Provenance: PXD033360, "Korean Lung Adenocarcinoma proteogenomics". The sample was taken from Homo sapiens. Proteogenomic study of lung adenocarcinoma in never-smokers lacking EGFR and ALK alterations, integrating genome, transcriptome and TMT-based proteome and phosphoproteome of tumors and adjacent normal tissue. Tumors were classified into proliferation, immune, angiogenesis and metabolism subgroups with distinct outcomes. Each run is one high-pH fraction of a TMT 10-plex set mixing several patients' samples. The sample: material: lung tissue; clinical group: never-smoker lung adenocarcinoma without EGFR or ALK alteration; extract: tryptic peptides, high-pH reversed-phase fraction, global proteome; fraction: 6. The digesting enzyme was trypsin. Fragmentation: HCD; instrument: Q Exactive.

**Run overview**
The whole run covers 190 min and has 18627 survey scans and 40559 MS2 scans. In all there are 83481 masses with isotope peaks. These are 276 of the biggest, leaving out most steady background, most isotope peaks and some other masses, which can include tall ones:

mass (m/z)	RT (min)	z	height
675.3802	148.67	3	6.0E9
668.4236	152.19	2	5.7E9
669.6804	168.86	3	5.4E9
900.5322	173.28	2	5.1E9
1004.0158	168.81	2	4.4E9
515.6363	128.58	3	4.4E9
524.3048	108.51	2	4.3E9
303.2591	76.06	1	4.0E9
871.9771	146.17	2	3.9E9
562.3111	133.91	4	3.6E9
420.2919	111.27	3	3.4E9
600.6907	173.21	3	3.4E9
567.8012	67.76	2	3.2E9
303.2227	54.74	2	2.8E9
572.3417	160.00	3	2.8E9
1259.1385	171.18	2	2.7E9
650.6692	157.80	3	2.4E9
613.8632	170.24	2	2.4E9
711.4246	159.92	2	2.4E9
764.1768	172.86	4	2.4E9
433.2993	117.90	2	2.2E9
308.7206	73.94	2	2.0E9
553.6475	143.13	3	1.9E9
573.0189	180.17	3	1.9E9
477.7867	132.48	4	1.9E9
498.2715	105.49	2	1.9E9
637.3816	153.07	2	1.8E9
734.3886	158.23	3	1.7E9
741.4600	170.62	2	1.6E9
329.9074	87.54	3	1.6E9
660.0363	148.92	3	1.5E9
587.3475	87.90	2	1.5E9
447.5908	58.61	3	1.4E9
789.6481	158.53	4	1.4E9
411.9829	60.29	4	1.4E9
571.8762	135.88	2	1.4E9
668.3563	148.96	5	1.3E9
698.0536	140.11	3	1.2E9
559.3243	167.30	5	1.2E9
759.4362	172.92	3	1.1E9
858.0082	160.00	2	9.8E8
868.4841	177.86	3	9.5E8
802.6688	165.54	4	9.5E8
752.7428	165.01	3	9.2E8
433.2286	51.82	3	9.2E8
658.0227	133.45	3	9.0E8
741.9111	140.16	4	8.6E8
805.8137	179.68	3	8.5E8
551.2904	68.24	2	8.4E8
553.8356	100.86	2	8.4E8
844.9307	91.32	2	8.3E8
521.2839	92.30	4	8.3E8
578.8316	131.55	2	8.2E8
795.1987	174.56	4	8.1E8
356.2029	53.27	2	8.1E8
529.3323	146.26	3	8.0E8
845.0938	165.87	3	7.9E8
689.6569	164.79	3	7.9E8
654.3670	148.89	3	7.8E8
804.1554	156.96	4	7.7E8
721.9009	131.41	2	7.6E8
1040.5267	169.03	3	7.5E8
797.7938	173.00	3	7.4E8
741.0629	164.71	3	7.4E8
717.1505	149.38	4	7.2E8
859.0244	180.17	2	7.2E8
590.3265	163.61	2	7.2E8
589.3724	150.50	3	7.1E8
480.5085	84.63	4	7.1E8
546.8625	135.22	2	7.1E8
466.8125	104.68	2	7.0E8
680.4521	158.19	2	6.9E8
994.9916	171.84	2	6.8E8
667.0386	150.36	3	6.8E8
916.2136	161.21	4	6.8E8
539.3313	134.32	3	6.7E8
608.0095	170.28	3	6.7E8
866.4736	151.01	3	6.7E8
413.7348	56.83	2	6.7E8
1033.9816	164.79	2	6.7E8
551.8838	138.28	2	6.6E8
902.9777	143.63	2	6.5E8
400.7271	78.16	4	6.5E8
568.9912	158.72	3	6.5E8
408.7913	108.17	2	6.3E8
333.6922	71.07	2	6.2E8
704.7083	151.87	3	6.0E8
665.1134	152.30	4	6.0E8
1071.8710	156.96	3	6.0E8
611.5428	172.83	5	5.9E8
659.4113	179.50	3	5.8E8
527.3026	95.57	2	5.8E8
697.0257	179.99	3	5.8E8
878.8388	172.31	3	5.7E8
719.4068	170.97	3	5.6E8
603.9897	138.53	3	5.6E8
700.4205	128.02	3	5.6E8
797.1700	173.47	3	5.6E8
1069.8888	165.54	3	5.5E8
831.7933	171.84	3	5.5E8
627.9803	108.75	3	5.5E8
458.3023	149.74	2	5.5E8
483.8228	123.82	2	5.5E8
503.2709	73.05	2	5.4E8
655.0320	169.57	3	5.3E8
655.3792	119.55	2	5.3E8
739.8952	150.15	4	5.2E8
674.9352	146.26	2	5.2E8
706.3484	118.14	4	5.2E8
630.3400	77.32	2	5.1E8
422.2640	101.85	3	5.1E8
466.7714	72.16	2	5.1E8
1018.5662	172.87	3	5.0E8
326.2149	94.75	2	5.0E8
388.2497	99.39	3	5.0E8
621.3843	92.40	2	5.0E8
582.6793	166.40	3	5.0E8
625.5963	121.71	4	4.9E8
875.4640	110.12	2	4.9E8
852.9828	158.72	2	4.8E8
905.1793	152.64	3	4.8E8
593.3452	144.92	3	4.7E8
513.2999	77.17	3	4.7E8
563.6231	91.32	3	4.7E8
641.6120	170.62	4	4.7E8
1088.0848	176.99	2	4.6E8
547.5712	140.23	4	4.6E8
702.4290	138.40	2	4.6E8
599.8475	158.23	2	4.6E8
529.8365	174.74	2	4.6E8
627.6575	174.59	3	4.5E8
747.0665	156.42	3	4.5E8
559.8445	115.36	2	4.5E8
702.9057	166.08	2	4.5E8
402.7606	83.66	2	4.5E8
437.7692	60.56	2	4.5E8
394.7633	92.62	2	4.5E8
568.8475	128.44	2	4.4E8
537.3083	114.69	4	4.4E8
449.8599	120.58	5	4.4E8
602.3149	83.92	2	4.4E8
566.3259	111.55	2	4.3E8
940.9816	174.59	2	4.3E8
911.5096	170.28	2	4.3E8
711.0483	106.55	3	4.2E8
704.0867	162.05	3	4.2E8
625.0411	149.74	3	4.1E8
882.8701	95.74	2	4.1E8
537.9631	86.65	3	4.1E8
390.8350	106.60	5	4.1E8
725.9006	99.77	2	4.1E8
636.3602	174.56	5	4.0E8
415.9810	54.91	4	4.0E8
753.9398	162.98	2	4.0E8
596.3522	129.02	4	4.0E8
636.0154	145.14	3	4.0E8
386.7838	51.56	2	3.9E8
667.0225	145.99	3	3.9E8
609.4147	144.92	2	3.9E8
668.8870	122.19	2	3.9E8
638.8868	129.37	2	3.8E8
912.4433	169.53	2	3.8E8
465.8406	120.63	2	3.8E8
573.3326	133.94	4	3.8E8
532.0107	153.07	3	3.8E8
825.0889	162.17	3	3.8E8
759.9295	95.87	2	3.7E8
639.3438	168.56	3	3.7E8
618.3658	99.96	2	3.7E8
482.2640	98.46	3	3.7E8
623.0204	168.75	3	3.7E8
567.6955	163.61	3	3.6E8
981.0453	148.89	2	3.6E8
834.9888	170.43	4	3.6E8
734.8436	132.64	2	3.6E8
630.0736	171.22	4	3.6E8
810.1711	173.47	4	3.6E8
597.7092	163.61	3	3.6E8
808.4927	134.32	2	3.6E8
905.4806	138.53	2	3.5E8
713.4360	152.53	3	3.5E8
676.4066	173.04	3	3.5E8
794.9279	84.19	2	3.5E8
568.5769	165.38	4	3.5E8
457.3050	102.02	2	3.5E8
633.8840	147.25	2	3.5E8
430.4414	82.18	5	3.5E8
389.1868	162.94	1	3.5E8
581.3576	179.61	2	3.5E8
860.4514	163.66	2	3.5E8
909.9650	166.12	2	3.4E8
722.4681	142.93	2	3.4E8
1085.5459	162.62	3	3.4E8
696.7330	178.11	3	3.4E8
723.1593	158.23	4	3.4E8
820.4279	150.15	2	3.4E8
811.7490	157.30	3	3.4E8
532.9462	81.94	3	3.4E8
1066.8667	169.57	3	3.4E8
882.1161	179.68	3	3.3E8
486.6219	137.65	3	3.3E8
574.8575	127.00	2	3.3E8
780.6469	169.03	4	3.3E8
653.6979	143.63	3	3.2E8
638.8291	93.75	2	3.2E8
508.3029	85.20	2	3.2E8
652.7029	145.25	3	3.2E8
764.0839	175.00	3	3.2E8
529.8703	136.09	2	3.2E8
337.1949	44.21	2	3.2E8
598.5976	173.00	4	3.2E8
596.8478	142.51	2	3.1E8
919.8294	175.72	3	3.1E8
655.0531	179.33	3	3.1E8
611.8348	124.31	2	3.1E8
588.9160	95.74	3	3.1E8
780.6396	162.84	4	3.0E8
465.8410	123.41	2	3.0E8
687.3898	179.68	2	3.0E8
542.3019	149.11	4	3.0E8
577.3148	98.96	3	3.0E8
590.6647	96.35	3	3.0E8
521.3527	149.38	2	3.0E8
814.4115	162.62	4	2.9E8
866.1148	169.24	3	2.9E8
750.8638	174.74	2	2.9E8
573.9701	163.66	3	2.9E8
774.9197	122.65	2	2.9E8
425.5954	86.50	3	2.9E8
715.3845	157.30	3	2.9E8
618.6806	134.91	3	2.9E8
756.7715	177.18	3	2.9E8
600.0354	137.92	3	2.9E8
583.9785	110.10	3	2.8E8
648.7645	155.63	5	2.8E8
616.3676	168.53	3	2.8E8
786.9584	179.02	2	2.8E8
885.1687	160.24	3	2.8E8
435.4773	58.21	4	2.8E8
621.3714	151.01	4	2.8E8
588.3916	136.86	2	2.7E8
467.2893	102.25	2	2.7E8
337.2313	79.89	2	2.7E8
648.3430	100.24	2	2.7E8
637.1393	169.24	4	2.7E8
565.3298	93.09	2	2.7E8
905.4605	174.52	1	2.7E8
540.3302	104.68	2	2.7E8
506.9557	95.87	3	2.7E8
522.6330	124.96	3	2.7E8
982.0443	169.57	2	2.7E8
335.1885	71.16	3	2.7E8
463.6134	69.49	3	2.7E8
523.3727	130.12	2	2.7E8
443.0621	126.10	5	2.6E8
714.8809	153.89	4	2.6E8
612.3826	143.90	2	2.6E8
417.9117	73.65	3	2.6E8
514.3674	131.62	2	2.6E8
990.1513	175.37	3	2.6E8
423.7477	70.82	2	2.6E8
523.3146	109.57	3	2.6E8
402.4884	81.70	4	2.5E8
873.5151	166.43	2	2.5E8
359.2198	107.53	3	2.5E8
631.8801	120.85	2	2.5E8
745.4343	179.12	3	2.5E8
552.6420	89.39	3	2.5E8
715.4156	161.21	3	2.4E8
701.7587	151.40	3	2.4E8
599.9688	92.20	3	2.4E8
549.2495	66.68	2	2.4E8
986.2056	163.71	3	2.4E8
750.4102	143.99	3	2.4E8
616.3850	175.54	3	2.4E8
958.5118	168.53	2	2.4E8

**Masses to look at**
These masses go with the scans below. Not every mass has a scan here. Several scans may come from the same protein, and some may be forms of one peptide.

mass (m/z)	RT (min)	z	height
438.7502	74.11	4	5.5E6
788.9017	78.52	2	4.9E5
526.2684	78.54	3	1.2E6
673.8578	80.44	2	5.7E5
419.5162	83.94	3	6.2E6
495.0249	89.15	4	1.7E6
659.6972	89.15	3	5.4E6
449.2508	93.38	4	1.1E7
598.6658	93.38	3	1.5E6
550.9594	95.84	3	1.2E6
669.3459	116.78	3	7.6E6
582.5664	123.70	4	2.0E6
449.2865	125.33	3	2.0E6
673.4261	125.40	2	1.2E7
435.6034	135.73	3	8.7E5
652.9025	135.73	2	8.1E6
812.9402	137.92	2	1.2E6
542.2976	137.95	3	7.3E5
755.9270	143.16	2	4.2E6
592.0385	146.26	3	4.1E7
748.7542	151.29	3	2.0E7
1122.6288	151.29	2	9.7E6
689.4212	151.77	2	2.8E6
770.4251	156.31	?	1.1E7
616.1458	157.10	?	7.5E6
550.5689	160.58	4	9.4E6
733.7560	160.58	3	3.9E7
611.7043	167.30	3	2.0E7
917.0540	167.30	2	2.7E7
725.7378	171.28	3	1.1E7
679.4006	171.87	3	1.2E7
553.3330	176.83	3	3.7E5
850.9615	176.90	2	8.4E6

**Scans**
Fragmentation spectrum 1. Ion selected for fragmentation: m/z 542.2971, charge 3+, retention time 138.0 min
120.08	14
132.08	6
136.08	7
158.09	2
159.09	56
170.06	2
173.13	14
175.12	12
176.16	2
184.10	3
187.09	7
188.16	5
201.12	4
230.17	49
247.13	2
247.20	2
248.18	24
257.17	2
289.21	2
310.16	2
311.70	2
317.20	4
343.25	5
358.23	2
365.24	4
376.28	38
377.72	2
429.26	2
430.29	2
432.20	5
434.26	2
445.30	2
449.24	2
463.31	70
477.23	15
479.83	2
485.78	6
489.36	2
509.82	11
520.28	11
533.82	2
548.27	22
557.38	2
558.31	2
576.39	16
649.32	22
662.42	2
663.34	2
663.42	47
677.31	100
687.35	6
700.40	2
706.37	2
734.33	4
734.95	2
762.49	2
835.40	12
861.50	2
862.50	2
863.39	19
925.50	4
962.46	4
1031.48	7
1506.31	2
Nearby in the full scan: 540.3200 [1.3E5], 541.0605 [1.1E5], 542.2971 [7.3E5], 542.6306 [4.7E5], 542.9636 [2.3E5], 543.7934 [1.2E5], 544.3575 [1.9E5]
Best hit: (tmt)-SC(cam)AEWVSLSK(tmt) (99%)
Fragment annotation: {"376.28": "y1", "463.31": "y2", "576.39": "y3", "663.42": "y4", "762.49": "y5", "317.20": "b1", "477.23": "b2", "548.27": "b3", "677.31": "b4", "863.39": "b5", "962.46": "b6", "445.30": "y2-H2O", "1031.48": "b7-H2O", "289.21": "a1", "449.24": "a2", "520.28": "a3", "649.32": "a4", "835.40": "a5", "173.13": "internal SL-CO", "201.12": "internal SL", "159.09": "imm(W)", "230.17": "cleaved tag"}

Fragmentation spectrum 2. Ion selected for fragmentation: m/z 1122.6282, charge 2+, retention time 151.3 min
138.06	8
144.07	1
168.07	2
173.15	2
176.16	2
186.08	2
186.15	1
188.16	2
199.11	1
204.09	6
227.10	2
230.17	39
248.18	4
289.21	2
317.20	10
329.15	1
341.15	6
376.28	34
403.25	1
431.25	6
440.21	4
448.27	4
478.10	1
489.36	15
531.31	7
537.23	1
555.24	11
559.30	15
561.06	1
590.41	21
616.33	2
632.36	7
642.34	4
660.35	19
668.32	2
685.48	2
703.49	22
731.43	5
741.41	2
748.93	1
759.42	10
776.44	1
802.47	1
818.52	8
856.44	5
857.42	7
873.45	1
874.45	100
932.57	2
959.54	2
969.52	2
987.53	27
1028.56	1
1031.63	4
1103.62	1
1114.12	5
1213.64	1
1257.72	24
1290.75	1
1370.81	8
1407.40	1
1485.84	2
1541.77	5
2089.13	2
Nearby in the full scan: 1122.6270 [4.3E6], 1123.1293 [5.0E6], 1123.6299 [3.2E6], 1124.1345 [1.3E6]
Best hit: (tmt)-SNQTVDIPENVDITLK(tmt) (99%)
Fragment annotation: {"376.28": "y1", "489.36": "y2", "590.41": "y3", "703.49": "y4", "818.52": "y5", "1031.63": "y7", "1257.72": "y9", "1370.81": "y10", "1485.84": "y11", "317.20": "b1", "431.25": "b2", "559.30": "b3", "660.35": "b4", "759.42": "b5", "874.45": "b6", "987.53": "b7", "1213.64": "b9", "1541.77": "b12", "685.48": "y4-H2O", "642.34": "b4-H2O", "741.41": "b5-H2O", "856.44": "b6-H2O", "857.42": "b6-NH3", "969.52": "b7-H2O", "289.21": "a1", "403.25": "a2", "531.31": "a3", "632.36": "a4", "731.43": "a5", "959.54": "a7", "1114.12": "parent-NH3²⁺", "199.11": "internal PE-CO", "227.10": "internal PE", "329.15": "internal NVD", "341.15": "internal PEN", "440.21": "internal PENV", "555.24": "internal PENVD", "668.32": "internal PENVDI", "230.17": "cleaved tag"}

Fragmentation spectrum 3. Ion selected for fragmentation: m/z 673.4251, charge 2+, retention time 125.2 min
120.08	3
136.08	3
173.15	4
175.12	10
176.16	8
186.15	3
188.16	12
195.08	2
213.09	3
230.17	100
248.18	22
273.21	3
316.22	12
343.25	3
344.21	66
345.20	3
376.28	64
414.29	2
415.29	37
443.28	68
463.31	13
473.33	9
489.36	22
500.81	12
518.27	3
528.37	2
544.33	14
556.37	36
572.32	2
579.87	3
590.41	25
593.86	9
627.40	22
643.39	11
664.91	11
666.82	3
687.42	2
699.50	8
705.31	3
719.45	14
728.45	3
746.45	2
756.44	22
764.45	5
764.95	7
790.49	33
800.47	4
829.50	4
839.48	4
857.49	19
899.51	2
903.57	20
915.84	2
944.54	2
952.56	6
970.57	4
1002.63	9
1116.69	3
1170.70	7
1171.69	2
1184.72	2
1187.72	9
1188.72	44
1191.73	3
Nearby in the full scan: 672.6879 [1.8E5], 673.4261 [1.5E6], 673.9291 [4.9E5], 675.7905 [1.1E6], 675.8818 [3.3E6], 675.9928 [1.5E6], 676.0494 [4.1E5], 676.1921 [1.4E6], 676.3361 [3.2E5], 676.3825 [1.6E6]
Best hit: (tmt)-NVIAETIK(tmt) (99%)
Fragment annotation: {"376.28": "y1", "489.36": "y2", "590.41": "y3", "719.45": "y4", "790.49": "y5", "903.57": "y6", "1002.63": "y7", "344.21": "b1", "443.28": "b2", "556.37": "b3", "627.40": "b4", "756.44": "b5", "857.49": "b6", "970.57": "b7", "839.48": "b6-H2O", "952.56": "b7-H2O", "316.22": "a1", "415.29": "a2", "528.37": "a3", "728.45": "a5", "829.50": "a6", "664.91": "parent-NH3²⁺", "230.17": "cleaved tag"}

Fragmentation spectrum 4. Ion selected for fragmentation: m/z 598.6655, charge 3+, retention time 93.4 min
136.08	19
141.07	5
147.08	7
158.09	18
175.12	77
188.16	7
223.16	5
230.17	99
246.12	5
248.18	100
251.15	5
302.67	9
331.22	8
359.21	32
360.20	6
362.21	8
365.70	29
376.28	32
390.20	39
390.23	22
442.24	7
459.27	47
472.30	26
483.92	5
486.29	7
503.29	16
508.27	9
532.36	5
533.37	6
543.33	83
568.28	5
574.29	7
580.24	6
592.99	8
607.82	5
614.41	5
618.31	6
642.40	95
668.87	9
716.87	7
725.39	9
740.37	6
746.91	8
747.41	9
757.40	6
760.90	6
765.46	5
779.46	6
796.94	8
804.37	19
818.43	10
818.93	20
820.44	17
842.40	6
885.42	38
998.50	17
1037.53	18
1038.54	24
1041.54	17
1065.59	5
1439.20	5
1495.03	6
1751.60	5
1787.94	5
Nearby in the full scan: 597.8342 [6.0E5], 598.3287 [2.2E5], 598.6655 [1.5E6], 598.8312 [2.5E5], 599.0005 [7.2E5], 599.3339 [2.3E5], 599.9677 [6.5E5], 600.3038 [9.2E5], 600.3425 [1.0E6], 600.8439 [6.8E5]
Best hit: (tmt)-EIAVHIGDRDNAVR (99%)
Fragment annotation: {"175.12": "y1", "459.27": "y4", "574.29": "y5", "365.70": "y6²⁺", "508.27": "y9²⁺", "359.21": "b1", "472.30": "b2", "543.33": "b3", "642.40": "b4", "779.46": "b5", "390.23": "b5²⁺", "725.39": "b11²⁺", "760.90": "b12²⁺", "158.09": "y1-NH3", "442.24": "y4-NH3", "885.42": "y8-NH3", "998.50": "y9-NH3", "568.28": "y10-NH3²⁺", "716.87": "b11-NH3²⁺", "331.22": "a1", "614.41": "a4", "592.99": "parent-NH3³⁺", "223.16": "internal HI-CO", "251.15": "internal HI", "230.17": "cleaved tag"}

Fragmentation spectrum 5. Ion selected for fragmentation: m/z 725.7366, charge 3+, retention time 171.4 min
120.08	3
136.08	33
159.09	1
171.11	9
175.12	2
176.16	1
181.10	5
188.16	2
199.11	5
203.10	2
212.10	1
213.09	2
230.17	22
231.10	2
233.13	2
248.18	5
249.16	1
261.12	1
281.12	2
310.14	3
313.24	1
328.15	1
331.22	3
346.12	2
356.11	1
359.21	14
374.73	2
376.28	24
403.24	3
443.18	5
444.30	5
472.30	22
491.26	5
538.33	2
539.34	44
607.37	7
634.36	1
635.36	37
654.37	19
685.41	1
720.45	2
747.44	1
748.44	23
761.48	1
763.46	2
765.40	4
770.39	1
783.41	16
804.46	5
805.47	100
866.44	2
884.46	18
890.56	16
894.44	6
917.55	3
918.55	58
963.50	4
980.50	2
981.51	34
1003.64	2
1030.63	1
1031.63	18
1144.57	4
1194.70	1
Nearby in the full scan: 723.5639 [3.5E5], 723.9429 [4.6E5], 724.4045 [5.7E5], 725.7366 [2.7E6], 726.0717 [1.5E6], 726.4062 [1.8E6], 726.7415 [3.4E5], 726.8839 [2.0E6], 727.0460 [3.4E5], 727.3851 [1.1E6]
Best hit: (tmt)-ELYLGLLYPTEDYK(tmt) (99%)
Fragment annotation: {"376.28": "y1", "539.34": "y2", "654.37": "y3", "783.41": "y4", "884.46": "y5", "981.51": "y6", "491.26": "y6²⁺", "1144.57": "y7", "359.21": "b1", "472.30": "b2", "635.36": "b3", "748.44": "b4", "805.47": "b5", "918.55": "b6", "1031.63": "b7", "1194.70": "b8", "765.40": "y4-H2O", "866.44": "y5-H2O", "963.50": "y6-H2O", "331.22": "a1", "444.30": "a2", "607.37": "a3", "720.45": "a4", "890.56": "a6", "1003.64": "a7", "171.11": "internal LG", "181.10": "internal PT-H2O", "199.11": "internal PT", "203.10": "internal TE-CO", "213.09": "internal TE-H2O", "231.10": "internal TE", "233.13": "internal YP-CO", "261.12": "internal YP", "310.14": "internal PTE-H2O", "328.15": "internal PTE", "346.12": "internal TED", "443.18": "internal PTED", "136.08": "imm(Y)", "230.17": "cleaved tag"}

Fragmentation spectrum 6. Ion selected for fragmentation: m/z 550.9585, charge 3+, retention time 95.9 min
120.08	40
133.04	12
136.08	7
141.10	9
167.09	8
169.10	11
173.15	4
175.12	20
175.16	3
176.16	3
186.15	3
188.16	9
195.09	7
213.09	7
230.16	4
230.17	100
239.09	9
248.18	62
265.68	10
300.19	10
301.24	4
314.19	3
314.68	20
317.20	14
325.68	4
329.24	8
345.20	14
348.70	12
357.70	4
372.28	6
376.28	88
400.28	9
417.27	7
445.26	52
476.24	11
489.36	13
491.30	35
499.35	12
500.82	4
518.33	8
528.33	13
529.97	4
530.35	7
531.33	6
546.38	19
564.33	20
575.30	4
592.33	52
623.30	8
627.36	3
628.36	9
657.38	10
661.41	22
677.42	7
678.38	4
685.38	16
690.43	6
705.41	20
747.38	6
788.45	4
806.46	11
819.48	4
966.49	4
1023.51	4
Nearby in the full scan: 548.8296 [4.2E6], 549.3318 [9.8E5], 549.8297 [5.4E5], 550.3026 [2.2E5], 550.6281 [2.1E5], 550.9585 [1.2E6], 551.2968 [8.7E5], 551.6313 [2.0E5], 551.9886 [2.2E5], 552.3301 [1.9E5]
Best hit: (tmt)-SQFLTC(cam)GHDK(tmt) (99%)
Fragment annotation: {"376.28": "y1", "491.30": "y2", "628.36": "y3", "314.68": "y3²⁺", "685.38": "y4", "317.20": "b1", "445.26": "b2", "592.33": "b3", "705.41": "b4", "806.46": "b5", "966.49": "b6", "1023.51": "b7", "575.30": "b3-NH3", "788.45": "b5-H2O", "417.27": "a2", "564.33": "a3", "677.42": "a4", "167.09": "internal GH-CO", "195.09": "internal GH", "120.08": "imm(F)", "133.04": "imm(C(cam))", "230.17": "cleaved tag"}

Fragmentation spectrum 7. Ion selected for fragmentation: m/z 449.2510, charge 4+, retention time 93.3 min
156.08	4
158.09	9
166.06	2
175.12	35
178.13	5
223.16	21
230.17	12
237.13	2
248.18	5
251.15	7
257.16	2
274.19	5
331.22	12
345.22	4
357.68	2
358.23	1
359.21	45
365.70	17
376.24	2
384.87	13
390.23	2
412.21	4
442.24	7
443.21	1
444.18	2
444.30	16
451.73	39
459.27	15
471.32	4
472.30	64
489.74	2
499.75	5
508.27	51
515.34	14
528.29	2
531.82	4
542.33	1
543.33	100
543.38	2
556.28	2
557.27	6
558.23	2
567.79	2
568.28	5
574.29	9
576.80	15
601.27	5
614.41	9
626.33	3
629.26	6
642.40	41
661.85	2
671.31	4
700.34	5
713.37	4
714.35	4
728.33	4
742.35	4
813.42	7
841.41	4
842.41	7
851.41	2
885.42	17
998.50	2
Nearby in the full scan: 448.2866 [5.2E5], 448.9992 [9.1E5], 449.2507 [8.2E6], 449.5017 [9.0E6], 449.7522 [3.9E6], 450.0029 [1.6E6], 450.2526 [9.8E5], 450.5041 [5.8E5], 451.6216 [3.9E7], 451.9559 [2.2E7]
The same neutral mass as scan 4, in a different charge state and at about the same time. The peaks in common include scan 4's b3, b4, b5²⁺, y1, y4, y5, y6²⁺ and y9²⁺.
Best hit: (tmt)-EIAVHIGDRDNAVR (99%)
Fragment annotation: {"175.12": "y1", "274.19": "y2", "345.22": "y3", "459.27": "y4", "574.29": "y5", "365.70": "y6²⁺", "451.73": "y8²⁺", "508.27": "y9²⁺", "576.80": "y10²⁺", "384.87": "y10³⁺", "626.33": "y11²⁺", "661.85": "y12²⁺", "359.21": "b1", "472.30": "b2", "543.33": "b3", "642.40": "b4", "390.23": "b5²⁺", "158.09": "y1-NH3", "257.16": "y2-NH3", "442.24": "y4-NH3", "556.28": "y5-H2O", "557.27": "y5-NH3", "713.37": "y6-NH3", "885.42": "y8-NH3", "443.21": "y8-NH3²⁺", "998.50": "y9-NH3", "499.75": "y9-NH3²⁺", "567.79": "y10-H2O²⁺", "568.28": "y10-NH3²⁺", "331.22": "a1", "444.30": "a2", "515.34": "a3", "614.41": "a4", "223.16": "internal HI-CO", "237.13": "internal VH", "251.15": "internal HI", "444.18": "internal GDRD", "230.17": "cleaved tag"}

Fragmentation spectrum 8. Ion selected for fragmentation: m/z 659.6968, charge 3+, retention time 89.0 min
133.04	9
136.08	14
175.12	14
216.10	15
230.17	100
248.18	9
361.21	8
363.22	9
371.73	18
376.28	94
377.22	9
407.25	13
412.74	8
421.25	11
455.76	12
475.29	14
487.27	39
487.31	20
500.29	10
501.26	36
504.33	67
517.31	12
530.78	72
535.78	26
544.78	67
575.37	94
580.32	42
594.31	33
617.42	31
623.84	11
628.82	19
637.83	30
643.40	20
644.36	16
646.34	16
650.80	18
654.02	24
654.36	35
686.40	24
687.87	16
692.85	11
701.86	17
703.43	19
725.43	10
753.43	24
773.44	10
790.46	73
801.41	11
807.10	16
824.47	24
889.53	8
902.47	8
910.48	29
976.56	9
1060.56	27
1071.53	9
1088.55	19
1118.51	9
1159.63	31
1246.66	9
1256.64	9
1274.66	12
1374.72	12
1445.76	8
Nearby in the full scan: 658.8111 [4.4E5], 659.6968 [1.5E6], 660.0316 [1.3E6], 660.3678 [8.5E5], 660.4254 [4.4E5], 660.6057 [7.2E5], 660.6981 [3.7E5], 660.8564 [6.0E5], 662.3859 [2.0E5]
Best hit: (tmt)-MRPGVAC(cam)SVSQAQK(tmt) (99%)
Fragment annotation: {"376.28": "y1", "504.33": "y2", "575.37": "y3", "703.43": "y4", "790.46": "y5", "889.53": "y6", "976.56": "y7", "361.21": "b1", "517.31": "b2", "421.25": "b6²⁺", "501.26": "b7²⁺", "1088.55": "b8", "544.78": "b8²⁺", "594.31": "b9²⁺", "1274.66": "b10", "637.83": "b10²⁺", "701.86": "b11²⁺", "801.41": "b13²⁺", "487.31": "y2-NH3", "686.40": "y4-NH3", "773.44": "y5-NH3", "500.29": "b2-NH3", "654.36": "b4-NH3", "753.43": "b5-NH3", "377.22": "b5-NH3²⁺", "824.47": "b6-NH3", "412.74": "b6-NH3²⁺", "1071.53": "b8-NH3", "535.78": "b8-H2O²⁺", "1256.64": "b10-H2O", "628.82": "b10-H2O²⁺", "692.85": "b11-H2O²⁺", "1060.56": "a8", "1246.66": "a10", "654.02": "parent-NH3³⁺", "216.10": "internal SQ", "133.04": "imm(C(cam))", "230.17": "cleaved tag"}

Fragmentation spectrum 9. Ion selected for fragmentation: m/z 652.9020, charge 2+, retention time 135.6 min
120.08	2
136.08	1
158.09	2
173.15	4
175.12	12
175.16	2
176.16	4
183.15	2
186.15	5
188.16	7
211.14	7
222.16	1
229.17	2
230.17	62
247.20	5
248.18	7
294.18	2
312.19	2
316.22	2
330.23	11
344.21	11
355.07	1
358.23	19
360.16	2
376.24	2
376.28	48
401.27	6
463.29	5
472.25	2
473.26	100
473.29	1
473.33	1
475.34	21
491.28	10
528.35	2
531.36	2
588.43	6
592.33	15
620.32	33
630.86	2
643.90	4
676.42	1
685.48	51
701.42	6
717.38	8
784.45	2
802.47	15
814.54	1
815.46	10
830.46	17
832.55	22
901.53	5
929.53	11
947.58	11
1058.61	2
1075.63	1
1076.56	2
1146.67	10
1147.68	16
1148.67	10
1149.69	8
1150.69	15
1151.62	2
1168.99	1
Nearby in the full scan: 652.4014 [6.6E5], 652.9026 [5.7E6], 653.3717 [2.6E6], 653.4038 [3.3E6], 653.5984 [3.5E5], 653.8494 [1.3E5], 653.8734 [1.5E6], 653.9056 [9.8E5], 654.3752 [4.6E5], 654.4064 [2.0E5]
Best hit: (tmt)-QDFPLVK(tmt) (99%)
Fragment annotation: {"376.28": "y1", "475.34": "y2", "588.43": "y3", "685.48": "y4", "832.55": "y5", "947.58": "y6", "358.23": "b1", "473.26": "b2", "620.32": "b3", "717.38": "b4", "830.46": "b5", "929.53": "b6", "330.23": "a1", "592.33": "a3", "802.47": "a5", "901.53": "a6", "643.90": "parent-H2O²⁺", "183.15": "internal PL-CO", "211.14": "internal PL", "360.16": "internal DFP", "120.08": "imm(F)", "230.17": "cleaved tag"}

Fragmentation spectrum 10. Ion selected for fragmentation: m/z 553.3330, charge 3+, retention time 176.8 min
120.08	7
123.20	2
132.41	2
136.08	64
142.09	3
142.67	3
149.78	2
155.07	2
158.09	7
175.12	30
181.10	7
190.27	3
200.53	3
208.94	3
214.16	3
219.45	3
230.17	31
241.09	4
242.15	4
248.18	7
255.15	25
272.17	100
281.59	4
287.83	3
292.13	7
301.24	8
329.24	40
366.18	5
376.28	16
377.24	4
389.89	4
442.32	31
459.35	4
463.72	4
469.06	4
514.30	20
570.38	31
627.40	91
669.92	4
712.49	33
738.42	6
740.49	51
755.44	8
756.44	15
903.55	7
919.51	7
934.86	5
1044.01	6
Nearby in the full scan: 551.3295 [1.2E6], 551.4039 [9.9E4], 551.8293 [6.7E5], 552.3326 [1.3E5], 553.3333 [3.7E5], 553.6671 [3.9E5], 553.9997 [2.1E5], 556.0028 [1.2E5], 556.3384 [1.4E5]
Best hit: (tmt)-VLQGLYQLLEPR (99%)
Fragment annotation: {"175.12": "y1", "272.17": "y2", "514.30": "y4", "755.44": "y6", "329.24": "b1", "442.32": "b2", "570.38": "b3", "627.40": "b4", "740.49": "b5", "903.55": "b6", "158.09": "y1-NH3", "255.15": "y2-NH3", "738.42": "y6-NH3", "301.24": "a1", "712.49": "a5", "214.16": "internal LQ-CO", "242.15": "internal LQ", "292.13": "internal YQ", "136.08": "imm(Y)", "230.17": "cleaved tag"}

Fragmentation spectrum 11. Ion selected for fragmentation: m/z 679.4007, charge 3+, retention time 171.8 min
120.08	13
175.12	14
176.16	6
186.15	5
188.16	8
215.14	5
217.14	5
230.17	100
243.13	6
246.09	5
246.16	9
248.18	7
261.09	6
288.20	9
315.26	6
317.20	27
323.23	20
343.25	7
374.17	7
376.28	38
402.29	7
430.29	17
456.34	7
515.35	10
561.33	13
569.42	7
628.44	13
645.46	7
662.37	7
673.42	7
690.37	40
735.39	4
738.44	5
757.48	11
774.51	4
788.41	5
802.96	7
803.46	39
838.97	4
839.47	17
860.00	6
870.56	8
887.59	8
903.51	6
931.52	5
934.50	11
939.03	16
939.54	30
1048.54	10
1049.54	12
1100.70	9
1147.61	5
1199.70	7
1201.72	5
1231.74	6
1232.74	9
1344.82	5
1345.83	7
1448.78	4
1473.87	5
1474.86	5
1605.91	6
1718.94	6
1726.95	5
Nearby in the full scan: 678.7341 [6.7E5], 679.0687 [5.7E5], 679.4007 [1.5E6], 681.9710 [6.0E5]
Best hit: (tmt)-SIMELMNVLELRK(tmt) at M+2 (99%)
Fragment annotation: {"376.28": "y1", "645.46": "y3", "323.23": "y3²⁺", "774.51": "y4", "887.59": "y5", "1100.70": "y7", "1231.74": "y8", "1344.82": "y9", "1473.87": "y10", "802.96": "y11²⁺", "317.20": "b1", "430.29": "b2", "561.33": "b3", "690.37": "b4", "803.46": "b5", "934.50": "b6", "1048.54": "b7", "1147.61": "b8", "515.35": "y2-NH3", "628.44": "y3-NH3", "757.48": "y4-NH3", "870.56": "y5-NH3", "402.29": "a2", "662.37": "a4", "215.14": "internal EL-CO", "243.13": "internal EL", "246.09": "internal MN", "261.09": "internal ME", "374.17": "internal IME", "230.17": "cleaved tag", "1049.54": "b7+i", "1232.74": "y8+i", "1345.83": "y9+i", "1474.86": "y10+i"}

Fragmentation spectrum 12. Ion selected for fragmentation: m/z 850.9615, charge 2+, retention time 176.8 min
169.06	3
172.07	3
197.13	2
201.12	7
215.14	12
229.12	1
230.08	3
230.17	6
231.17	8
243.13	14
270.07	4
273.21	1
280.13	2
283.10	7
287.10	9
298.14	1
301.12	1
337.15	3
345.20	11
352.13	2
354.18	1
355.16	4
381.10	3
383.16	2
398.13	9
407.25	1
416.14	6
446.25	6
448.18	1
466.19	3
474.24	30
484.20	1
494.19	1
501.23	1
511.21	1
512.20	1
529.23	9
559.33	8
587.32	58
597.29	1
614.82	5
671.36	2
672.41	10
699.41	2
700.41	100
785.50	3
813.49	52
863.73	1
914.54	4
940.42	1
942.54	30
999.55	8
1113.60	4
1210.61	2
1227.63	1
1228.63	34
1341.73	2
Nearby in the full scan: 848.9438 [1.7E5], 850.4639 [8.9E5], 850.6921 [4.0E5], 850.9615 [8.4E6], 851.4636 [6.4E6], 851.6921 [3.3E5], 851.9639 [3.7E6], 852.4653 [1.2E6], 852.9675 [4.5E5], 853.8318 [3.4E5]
Best hit: (tmt)-DELILEGNDIELV (99%)
Fragment annotation: {"231.17": "y2", "345.20": "b1", "474.24": "b2", "587.32": "b3", "700.41": "b4", "813.49": "b5", "942.54": "b6", "999.55": "b7", "1113.60": "b8", "1228.63": "b9", "1210.61": "b9-H2O", "446.25": "a2", "559.33": "a3", "672.41": "a4", "785.50": "a5", "914.54": "a6", "172.07": "internal GN", "201.12": "internal DI-CO", "215.14": "internal EL-CO", "229.12": "internal DI", "230.08": "internal ND", "243.13": "internal EL", "283.10": "internal EGN-H2O", "287.10": "internal GND", "301.12": "internal EGN", "416.14": "internal EGND", "230.17": "cleaved tag"}

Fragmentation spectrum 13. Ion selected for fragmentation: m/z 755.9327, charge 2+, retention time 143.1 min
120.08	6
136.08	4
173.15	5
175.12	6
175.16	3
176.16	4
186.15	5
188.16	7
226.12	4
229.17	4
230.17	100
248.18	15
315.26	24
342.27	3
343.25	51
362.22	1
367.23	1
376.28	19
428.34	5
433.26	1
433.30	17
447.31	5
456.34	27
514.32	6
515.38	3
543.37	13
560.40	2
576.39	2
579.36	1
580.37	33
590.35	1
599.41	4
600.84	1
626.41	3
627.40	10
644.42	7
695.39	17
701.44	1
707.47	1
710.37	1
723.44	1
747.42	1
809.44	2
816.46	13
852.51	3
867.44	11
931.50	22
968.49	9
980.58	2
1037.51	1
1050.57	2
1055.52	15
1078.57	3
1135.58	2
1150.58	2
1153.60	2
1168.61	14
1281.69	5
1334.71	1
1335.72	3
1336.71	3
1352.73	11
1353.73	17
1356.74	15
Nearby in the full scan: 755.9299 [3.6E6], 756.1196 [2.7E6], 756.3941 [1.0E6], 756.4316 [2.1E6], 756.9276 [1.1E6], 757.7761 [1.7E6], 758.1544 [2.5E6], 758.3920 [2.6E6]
Best hit: (tmt)-LLSTGDDFGK(tmt) (99%)
Fragment annotation: {"376.28": "y1", "433.30": "y2", "580.37": "y3", "695.39": "y4", "867.44": "y6", "968.49": "y7", "1055.52": "y8", "1168.61": "y9", "343.25": "b1", "456.34": "b2", "543.37": "b3", "644.42": "b4", "701.44": "b5", "816.46": "b6", "931.50": "b7", "1078.57": "b8", "1135.58": "b9", "1037.51": "y8-H2O", "626.41": "b4-H2O", "315.26": "a1", "428.34": "a2", "515.38": "a3", "1050.57": "a8", "747.42": "parent-NH3²⁺", "120.08": "imm(F)", "230.17": "cleaved tag"}

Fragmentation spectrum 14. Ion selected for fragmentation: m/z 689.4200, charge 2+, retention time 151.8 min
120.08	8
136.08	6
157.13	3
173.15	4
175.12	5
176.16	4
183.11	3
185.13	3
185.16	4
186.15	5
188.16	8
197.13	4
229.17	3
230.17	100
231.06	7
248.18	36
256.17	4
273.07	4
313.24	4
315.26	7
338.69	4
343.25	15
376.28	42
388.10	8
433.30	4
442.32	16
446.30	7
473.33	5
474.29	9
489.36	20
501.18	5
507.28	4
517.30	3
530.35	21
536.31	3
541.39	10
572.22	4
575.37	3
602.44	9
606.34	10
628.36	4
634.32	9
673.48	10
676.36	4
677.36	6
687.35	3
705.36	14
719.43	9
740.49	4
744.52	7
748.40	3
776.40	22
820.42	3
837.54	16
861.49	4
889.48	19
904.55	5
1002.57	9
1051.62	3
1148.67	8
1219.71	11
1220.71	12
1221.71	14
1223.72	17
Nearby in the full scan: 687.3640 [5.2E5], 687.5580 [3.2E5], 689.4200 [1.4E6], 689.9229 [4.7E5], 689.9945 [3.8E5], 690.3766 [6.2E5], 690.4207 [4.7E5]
Best hit: (tmt)-PFC(cam)AALLK(tmt) (99%)
Fragment annotation: {"376.28": "y1", "489.36": "y2", "602.44": "y3", "673.48": "y4", "744.52": "y5", "904.55": "y6", "1051.62": "y7", "474.29": "b2", "634.32": "b3", "705.36": "b4", "776.40": "b5", "889.48": "b6", "1002.57": "b7", "687.35": "b4-H2O", "446.30": "a2", "677.36": "a4", "748.40": "a5", "861.49": "a6", "256.17": "internal AAL", "120.08": "imm(F)", "230.17": "cleaved tag"}

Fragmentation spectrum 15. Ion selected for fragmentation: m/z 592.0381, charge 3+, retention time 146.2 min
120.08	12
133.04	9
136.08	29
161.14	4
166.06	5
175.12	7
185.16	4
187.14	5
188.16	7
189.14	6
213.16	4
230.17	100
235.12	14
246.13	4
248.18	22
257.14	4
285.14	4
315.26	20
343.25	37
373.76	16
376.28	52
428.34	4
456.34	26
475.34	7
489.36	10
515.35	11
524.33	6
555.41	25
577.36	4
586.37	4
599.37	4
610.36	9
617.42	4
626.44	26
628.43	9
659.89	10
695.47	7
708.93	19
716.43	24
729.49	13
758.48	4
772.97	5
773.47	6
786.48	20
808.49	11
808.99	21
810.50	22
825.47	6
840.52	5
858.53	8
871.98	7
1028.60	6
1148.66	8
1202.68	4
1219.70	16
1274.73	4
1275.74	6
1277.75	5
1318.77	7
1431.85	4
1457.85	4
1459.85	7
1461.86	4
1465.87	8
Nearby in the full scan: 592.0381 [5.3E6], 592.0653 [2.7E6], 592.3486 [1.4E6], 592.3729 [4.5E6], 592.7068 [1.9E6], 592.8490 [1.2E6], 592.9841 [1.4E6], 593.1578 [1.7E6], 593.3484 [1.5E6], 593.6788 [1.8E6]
Best hit: (tmt)-IIVAC(cam)IETLRK(tmt) (99%)
Fragment annotation: {"376.28": "y1", "373.76": "y4²⁺", "1148.66": "y7", "1219.70": "y8", "610.36": "y8²⁺", "1318.77": "y9", "659.89": "y9²⁺", "1431.85": "y10", "716.43": "y10²⁺", "343.25": "b1", "456.34": "b2", "555.41": "b3", "626.44": "b4", "786.48": "b5", "1028.60": "b7", "515.35": "y2-NH3", "628.43": "y3-NH3", "729.49": "y4-NH3", "858.53": "y5-NH3", "1202.68": "y8-NH3", "315.26": "a1", "428.34": "a2", "758.48": "a5", "586.37": "parent-NH3³⁺", "185.16": "internal IV-CO", "213.16": "internal IV", "133.04": "imm(C(cam))", "230.17": "cleaved tag"}

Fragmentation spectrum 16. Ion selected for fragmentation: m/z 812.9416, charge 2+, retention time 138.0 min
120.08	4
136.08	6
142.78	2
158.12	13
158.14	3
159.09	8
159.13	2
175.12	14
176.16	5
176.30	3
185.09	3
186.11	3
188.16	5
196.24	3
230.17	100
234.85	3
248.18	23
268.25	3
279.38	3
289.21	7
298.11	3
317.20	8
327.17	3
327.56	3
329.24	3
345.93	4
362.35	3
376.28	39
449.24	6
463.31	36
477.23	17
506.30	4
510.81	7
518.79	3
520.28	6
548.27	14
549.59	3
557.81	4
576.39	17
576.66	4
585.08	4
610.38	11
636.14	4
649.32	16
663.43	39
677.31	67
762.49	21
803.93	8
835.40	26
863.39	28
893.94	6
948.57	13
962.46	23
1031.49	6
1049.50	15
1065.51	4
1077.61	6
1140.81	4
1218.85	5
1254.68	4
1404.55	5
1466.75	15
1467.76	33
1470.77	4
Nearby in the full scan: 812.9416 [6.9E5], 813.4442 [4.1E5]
The same neutral mass as scan 1, at another charge and at about the same time. Recurring here: scan 1's b4, b5, b6, y1, y2, y3, y4 and y5.
Best hit: (tmt)-SC(cam)AEWVSLSK(tmt) (99%)
Fragment annotation: {"376.28": "y1", "463.31": "y2", "576.39": "y3", "663.43": "y4", "762.49": "y5", "948.57": "y6", "1077.61": "y7", "317.20": "b1", "477.23": "b2", "548.27": "b3", "677.31": "b4", "863.39": "b5", "962.46": "b6", "1049.50": "b7", "1031.49": "b7-H2O", "289.21": "a1", "449.24": "a2", "520.28": "a3", "649.32": "a4", "835.40": "a5", "803.93": "parent-H2O²⁺", "159.09": "imm(W)", "230.17": "cleaved tag"}

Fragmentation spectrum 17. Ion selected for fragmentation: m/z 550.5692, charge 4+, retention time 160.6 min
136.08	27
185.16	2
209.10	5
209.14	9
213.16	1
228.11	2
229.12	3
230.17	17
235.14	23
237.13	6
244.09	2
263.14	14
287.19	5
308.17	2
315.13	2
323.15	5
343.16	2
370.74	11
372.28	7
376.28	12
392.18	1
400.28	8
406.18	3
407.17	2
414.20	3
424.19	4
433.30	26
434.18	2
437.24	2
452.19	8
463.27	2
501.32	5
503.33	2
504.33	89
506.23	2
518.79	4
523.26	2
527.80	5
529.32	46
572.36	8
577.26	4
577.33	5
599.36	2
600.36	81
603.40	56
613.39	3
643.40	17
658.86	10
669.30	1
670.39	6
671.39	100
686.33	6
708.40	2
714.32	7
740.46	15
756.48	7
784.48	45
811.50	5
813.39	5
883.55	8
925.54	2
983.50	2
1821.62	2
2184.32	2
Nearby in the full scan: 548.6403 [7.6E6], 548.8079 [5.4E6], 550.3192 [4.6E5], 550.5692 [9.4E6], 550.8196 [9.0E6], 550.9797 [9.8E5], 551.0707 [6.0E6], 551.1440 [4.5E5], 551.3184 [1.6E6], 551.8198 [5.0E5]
Best hit: (tmt)-GLEAALVYVENAHVAGK(tmt) (99%)
Fragment annotation: {"376.28": "y1", "433.30": "y2", "504.33": "y3", "603.40": "y4", "740.46": "y5", "370.74": "y5²⁺", "811.50": "y6", "925.54": "y7", "463.27": "y7²⁺", "527.80": "y8²⁺", "577.33": "y9²⁺", "658.86": "y10²⁺", "708.40": "y11²⁺", "287.19": "b1", "400.28": "b2", "529.32": "b3", "600.36": "b4", "671.39": "b5", "784.48": "b6", "883.55": "b7", "518.79": "y8-H2O²⁺", "372.28": "a2", "501.32": "a3", "572.36": "a4", "643.40": "a5", "756.48": "a6", "185.16": "internal LV-CO", "209.10": "internal AH", "209.14": "internal HV-CO", "213.16": "internal LV", "229.12": "internal VE", "235.14": "internal VY-CO", "237.13": "internal HV", "244.09": "internal EN", "263.14": "internal VY", "308.17": "internal AHV", "315.13": "internal ENA", "323.15": "internal NAH", "343.16": "internal VEN", "392.18": "internal YVE", "414.20": "internal VENA", "452.19": "internal ENAH", "136.08": "imm(Y)", "230.17": "cleaved tag"}

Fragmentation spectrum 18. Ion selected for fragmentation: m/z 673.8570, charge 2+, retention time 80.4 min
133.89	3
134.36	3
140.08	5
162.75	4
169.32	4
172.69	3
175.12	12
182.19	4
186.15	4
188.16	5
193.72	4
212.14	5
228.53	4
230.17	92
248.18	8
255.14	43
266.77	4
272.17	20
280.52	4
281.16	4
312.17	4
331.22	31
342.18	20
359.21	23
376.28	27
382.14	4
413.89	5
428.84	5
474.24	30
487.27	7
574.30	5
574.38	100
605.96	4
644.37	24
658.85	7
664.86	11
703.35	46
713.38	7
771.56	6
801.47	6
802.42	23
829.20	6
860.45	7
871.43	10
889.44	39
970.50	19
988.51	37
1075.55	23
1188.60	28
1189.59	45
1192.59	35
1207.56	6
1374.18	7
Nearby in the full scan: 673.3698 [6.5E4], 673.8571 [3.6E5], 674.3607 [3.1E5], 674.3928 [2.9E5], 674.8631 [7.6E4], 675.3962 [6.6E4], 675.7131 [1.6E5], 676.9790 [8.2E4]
Best hit: (tmt)-EQSEVSVSPR (99%)
Fragment annotation: {"175.12": "y1", "272.17": "y2", "644.37": "y6", "860.45": "y8", "359.21": "b1", "487.27": "b2", "574.30": "b3", "703.35": "b4", "802.42": "b5", "889.44": "b6", "988.51": "b7", "1075.55": "b8", "255.14": "y2-NH3", "342.18": "y3-NH3", "871.43": "b6-H2O", "970.50": "b7-H2O", "331.22": "a1", "664.86": "parent-H2O²⁺", "230.17": "cleaved tag"}

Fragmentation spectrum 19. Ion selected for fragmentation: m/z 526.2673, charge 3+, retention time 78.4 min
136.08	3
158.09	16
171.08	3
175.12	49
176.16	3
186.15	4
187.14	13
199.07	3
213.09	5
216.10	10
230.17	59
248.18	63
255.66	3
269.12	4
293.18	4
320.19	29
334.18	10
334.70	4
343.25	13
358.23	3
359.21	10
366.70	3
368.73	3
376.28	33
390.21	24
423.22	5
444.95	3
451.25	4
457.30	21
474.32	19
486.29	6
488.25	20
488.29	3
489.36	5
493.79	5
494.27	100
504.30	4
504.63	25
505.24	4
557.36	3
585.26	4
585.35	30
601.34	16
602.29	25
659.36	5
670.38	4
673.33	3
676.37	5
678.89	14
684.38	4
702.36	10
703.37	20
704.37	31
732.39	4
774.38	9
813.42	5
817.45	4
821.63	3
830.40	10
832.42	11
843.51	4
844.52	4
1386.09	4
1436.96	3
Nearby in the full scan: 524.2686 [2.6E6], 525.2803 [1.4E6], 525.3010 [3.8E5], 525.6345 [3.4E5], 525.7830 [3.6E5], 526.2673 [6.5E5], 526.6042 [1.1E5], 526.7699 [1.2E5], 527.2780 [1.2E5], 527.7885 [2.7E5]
Best hit: (tmt)-INQM(ox)ATAPDSQR (99%)
Fragment annotation: {"175.12": "y1", "390.21": "y3", "505.24": "y4", "602.29": "y5", "673.33": "y6", "774.38": "y7", "343.25": "b1", "457.30": "b2", "585.35": "b3", "732.39": "b4", "158.09": "y1-NH3", "585.26": "y5-NH3", "557.36": "a3", "230.17": "cleaved tag"}

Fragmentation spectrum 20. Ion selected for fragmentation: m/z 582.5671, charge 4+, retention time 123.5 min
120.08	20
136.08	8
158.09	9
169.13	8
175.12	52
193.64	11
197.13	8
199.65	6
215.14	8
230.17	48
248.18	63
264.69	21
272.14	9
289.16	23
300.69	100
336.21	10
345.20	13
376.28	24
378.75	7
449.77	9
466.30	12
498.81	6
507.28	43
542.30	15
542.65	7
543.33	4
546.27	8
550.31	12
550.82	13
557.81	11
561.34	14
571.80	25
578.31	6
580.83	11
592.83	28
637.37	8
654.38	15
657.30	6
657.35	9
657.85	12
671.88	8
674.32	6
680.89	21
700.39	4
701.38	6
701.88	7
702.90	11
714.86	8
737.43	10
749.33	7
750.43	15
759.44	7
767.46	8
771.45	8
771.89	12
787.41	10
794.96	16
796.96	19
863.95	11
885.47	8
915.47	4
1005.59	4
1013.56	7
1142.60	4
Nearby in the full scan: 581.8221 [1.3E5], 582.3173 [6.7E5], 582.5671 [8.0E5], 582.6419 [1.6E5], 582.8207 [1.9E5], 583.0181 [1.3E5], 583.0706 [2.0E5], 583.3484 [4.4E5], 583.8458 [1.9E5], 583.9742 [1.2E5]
Best hit: (tmt)-RVDALNDEIRQLQQENR at M+1 (99%)
Fragment annotation: {"175.12": "y1", "289.16": "y2", "546.27": "y4", "674.32": "y5", "787.41": "y6", "915.47": "y7", "592.83": "y9²⁺", "657.35": "y10²⁺", "714.86": "y11²⁺", "771.89": "y12²⁺", "863.95": "y14²⁺", "193.64": "b1²⁺", "300.69": "b3²⁺", "336.21": "b4²⁺", "449.77": "b6²⁺", "1013.56": "b7", "507.28": "b7²⁺", "1142.60": "b8", "571.80": "b8²⁺", "158.09": "y1-NH3", "272.14": "y2-NH3", "657.30": "y5-NH3", "654.38": "b4-NH3", "767.46": "b5-NH3", "230.17": "cleaved tag", "657.85": "y10²⁺+i"}

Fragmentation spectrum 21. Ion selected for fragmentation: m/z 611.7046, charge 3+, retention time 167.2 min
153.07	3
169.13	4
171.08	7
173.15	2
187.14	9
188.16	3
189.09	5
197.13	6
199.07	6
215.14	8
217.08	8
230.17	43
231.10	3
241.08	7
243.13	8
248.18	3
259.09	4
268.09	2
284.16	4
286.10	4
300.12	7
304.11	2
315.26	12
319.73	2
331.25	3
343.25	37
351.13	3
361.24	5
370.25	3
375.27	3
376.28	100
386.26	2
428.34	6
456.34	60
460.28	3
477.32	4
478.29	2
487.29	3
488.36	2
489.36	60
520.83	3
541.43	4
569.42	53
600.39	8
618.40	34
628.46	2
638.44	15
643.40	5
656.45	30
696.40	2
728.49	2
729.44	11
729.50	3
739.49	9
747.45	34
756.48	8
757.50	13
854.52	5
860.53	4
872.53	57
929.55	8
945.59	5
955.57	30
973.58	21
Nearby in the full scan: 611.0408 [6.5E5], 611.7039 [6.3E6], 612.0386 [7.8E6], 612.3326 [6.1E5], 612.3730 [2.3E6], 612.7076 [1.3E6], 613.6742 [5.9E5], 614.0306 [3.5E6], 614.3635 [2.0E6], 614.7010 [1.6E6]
Best hit: (tmt)-LILSTDTLEELK(tmt) (99%)
Fragment annotation: {"376.28": "y1", "489.36": "y2", "618.40": "y3", "747.45": "y4", "860.53": "y5", "343.25": "b1", "456.34": "b2", "569.42": "b3", "656.45": "b4", "757.50": "b5", "872.53": "b6", "973.58": "b7", "600.39": "y3-H2O", "729.44": "y4-H2O", "638.44": "b4-H2O", "739.49": "b5-H2O", "854.52": "b6-H2O", "955.57": "b7-H2O", "315.26": "a1", "428.34": "a2", "541.43": "a3", "628.46": "a4", "945.59": "a7", "171.08": "internal ST-H2O", "187.14": "internal TL-CO", "189.09": "internal ST", "197.13": "internal TL-H2O", "199.07": "internal TD-H2O", "215.14": "internal TL", "217.08": "internal TD", "231.10": "internal EE-CO", "241.08": "internal EE-H2O", "243.13": "internal LE", "259.09": "internal EE", "286.10": "internal STD-H2O", "304.11": "internal STD", "230.17": "cleaved tag"}

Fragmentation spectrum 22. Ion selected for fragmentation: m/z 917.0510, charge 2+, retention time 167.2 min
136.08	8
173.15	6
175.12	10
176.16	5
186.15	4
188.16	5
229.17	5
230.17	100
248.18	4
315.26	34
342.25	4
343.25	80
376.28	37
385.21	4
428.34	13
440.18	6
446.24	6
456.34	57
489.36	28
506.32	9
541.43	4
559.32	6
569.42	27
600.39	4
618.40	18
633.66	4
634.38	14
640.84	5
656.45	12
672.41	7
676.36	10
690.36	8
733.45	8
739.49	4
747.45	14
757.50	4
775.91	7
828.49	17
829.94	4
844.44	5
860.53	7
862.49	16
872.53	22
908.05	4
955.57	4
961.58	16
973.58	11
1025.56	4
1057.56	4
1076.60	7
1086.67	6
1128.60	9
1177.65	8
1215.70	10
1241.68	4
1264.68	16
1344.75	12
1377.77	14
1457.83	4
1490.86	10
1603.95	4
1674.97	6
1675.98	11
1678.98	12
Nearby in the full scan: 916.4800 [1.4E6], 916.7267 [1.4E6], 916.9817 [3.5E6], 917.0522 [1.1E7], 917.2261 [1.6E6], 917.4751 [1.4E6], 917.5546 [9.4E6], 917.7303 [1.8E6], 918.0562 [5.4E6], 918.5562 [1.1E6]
The same neutral mass as scan 21, in a different charge state and at about the same time. Recurring here: scan 21's b5, b6, b7, y1, y2, y3, y4 and y5.
Best hit: (tmt)-LILSTDTLEELK(tmt) (99%)
Fragment annotation: {"376.28": "y1", "489.36": "y2", "618.40": "y3", "747.45": "y4", "860.53": "y5", "961.58": "y6", "1076.60": "y7", "1177.65": "y8", "1264.68": "y9", "1377.77": "y10", "1490.86": "y11", "343.25": "b1", "456.34": "b2", "569.42": "b3", "656.45": "b4", "757.50": "b5", "872.53": "b6", "973.58": "b7", "1086.67": "b8", "1215.70": "b9", "1344.75": "b10", "1457.83": "b11", "600.39": "y3-H2O", "739.49": "b5-H2O", "955.57": "b7-H2O", "315.26": "a1", "428.34": "a2", "541.43": "a3", "908.05": "parent-H2O²⁺", "230.17": "cleaved tag"}

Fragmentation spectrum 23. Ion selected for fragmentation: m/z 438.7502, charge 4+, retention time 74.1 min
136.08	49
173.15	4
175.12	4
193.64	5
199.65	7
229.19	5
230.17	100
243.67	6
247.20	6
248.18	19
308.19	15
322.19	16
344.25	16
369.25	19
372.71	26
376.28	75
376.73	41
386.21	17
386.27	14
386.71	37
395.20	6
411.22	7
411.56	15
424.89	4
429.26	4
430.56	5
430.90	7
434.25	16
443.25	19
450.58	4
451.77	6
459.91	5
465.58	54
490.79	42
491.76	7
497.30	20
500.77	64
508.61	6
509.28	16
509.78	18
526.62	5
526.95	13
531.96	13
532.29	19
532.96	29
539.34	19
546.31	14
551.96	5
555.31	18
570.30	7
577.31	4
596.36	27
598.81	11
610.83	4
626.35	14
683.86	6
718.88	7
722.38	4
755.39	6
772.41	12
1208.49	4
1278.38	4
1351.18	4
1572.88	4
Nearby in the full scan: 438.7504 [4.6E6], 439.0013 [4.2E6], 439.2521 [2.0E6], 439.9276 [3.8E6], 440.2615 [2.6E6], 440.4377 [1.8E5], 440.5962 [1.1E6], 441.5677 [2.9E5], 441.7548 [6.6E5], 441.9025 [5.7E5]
Best hit: (tmt)-RQEELDRGYK(tmt) (99%)
Fragment annotation: {"376.28": "y1", "539.34": "y2", "596.36": "y3", "376.73": "y4²⁺", "434.25": "y5²⁺", "490.79": "y6²⁺", "555.31": "y7²⁺", "683.86": "y9²⁺", "386.27": "b1", "193.64": "b1²⁺", "322.19": "b3²⁺", "772.41": "b4", "386.71": "b4²⁺", "443.25": "b5²⁺", "500.77": "b6²⁺", "386.21": "b7³⁺", "546.31": "y7-H2O²⁺", "610.83": "y8-H2O²⁺", "497.30": "b2-NH3", "626.35": "b3-NH3", "755.39": "b4-NH3", "491.76": "b6-H2O²⁺", "570.30": "b7-NH3²⁺", "598.81": "b8-NH3²⁺", "136.08": "imm(Y)", "230.17": "cleaved tag"}

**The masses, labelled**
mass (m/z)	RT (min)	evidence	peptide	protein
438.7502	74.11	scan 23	(tmt)-RQEELDRGYK(tmt)	SMC3
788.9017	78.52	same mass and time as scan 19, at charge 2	(tmt)-INQM(ox)ATAPDSQR	SMC3
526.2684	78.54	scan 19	(tmt)-INQM(ox)ATAPDSQR	SMC3
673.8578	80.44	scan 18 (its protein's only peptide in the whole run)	(tmt)-EQSEVSVSPR	RSRC2 (rests on one peptide)
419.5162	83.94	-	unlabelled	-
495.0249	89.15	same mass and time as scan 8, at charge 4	(tmt)-MRPGVAC(cam)SVSQAQK(tmt)	RPL9
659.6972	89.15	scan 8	(tmt)-MRPGVAC(cam)SVSQAQK(tmt)	RPL9
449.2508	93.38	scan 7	(tmt)-EIAVHIGDRDNAVR	CKAP5
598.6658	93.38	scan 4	(tmt)-EIAVHIGDRDNAVR	CKAP5
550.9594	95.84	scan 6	(tmt)-SQFLTC(cam)GHDK(tmt)	EML1
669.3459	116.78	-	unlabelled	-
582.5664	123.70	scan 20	(tmt)-RVDALNDEIRQLQQENR at M+1	SMC3
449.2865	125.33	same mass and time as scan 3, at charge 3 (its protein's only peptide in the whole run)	(tmt)-NVIAETIK(tmt)	BCL2L15 (rests on one peptide)
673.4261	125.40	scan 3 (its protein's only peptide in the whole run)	(tmt)-NVIAETIK(tmt)	BCL2L15 (rests on one peptide)
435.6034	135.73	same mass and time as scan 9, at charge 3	(tmt)-QDFPLVK(tmt)	ATP6V1E1
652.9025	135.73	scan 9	(tmt)-QDFPLVK(tmt)	ATP6V1E1
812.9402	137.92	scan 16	(tmt)-SC(cam)AEWVSLSK(tmt)	ATP5PD
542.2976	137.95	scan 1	(tmt)-SC(cam)AEWVSLSK(tmt)	ATP5PD
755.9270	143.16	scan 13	(tmt)-LLSTGDDFGK(tmt)	EML1
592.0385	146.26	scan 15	(tmt)-IIVAC(cam)IETLRK(tmt)	CKAP5
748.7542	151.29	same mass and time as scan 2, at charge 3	(tmt)-SNQTVDIPENVDITLK(tmt)	RPL9
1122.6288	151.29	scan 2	(tmt)-SNQTVDIPENVDITLK(tmt)	RPL9
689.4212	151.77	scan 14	(tmt)-PFC(cam)AALLK(tmt)	CKAP5
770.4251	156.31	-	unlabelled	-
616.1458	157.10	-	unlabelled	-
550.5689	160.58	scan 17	(tmt)-GLEAALVYVENAHVAGK(tmt)	CKAP5
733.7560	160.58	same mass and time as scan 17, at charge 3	(tmt)-GLEAALVYVENAHVAGK(tmt)	CKAP5
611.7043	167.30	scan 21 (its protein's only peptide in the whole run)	(tmt)-LILSTDTLEELK(tmt)	UQCC2 (rests on one peptide)
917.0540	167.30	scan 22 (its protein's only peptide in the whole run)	(tmt)-LILSTDTLEELK(tmt)	UQCC2 (rests on one peptide)
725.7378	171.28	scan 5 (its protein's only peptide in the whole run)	(tmt)-ELYLGLLYPTEDYK(tmt)	TRAPPC2L (rests on one peptide)
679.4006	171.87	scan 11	(tmt)-SIMELMNVLELRK(tmt) at M+2	SMC3
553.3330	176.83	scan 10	(tmt)-VLQGLYQLLEPR	ATP6V1E1
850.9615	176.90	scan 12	(tmt)-DELILEGNDIELV	RPL9

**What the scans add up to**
- Scans 2, 8 and 12: 3 peptides of Large ribosomal subunit protein uL6 (RPL9, P32969). These scans cover residues 6-21 and 128-154 of its 192 residues.
- Scans 4, 7, 14, 15 and 17: 4 peptides of Cytoskeleton-associated protein 5 (CKAP5, Q14008). These scans cover residues 68-84, 140-150, 439-446 and 1370-1383 of its 2032 residues.
- Scans 6 and 13: 2 peptides of Echinoderm microtubule-associated protein-like 1 (EML1, O00423). These scans cover residues 556-565 and 753-762 of its 815 residues.
- Scans 9 and 10: 2 peptides of V-type proton ATPase subunit E 1 (ATP6V1E1, P36543). These scans cover residues 120-131 and 139-145 of its 226 residues.
- Scans 11, 19, 20 and 23: 4 peptides of Structural maintenance of chromosomes protein 3 (SMC3, Q9UQE7). These scans cover residues 144-155, 796-812 and 1003-1025 of its 1217 residues.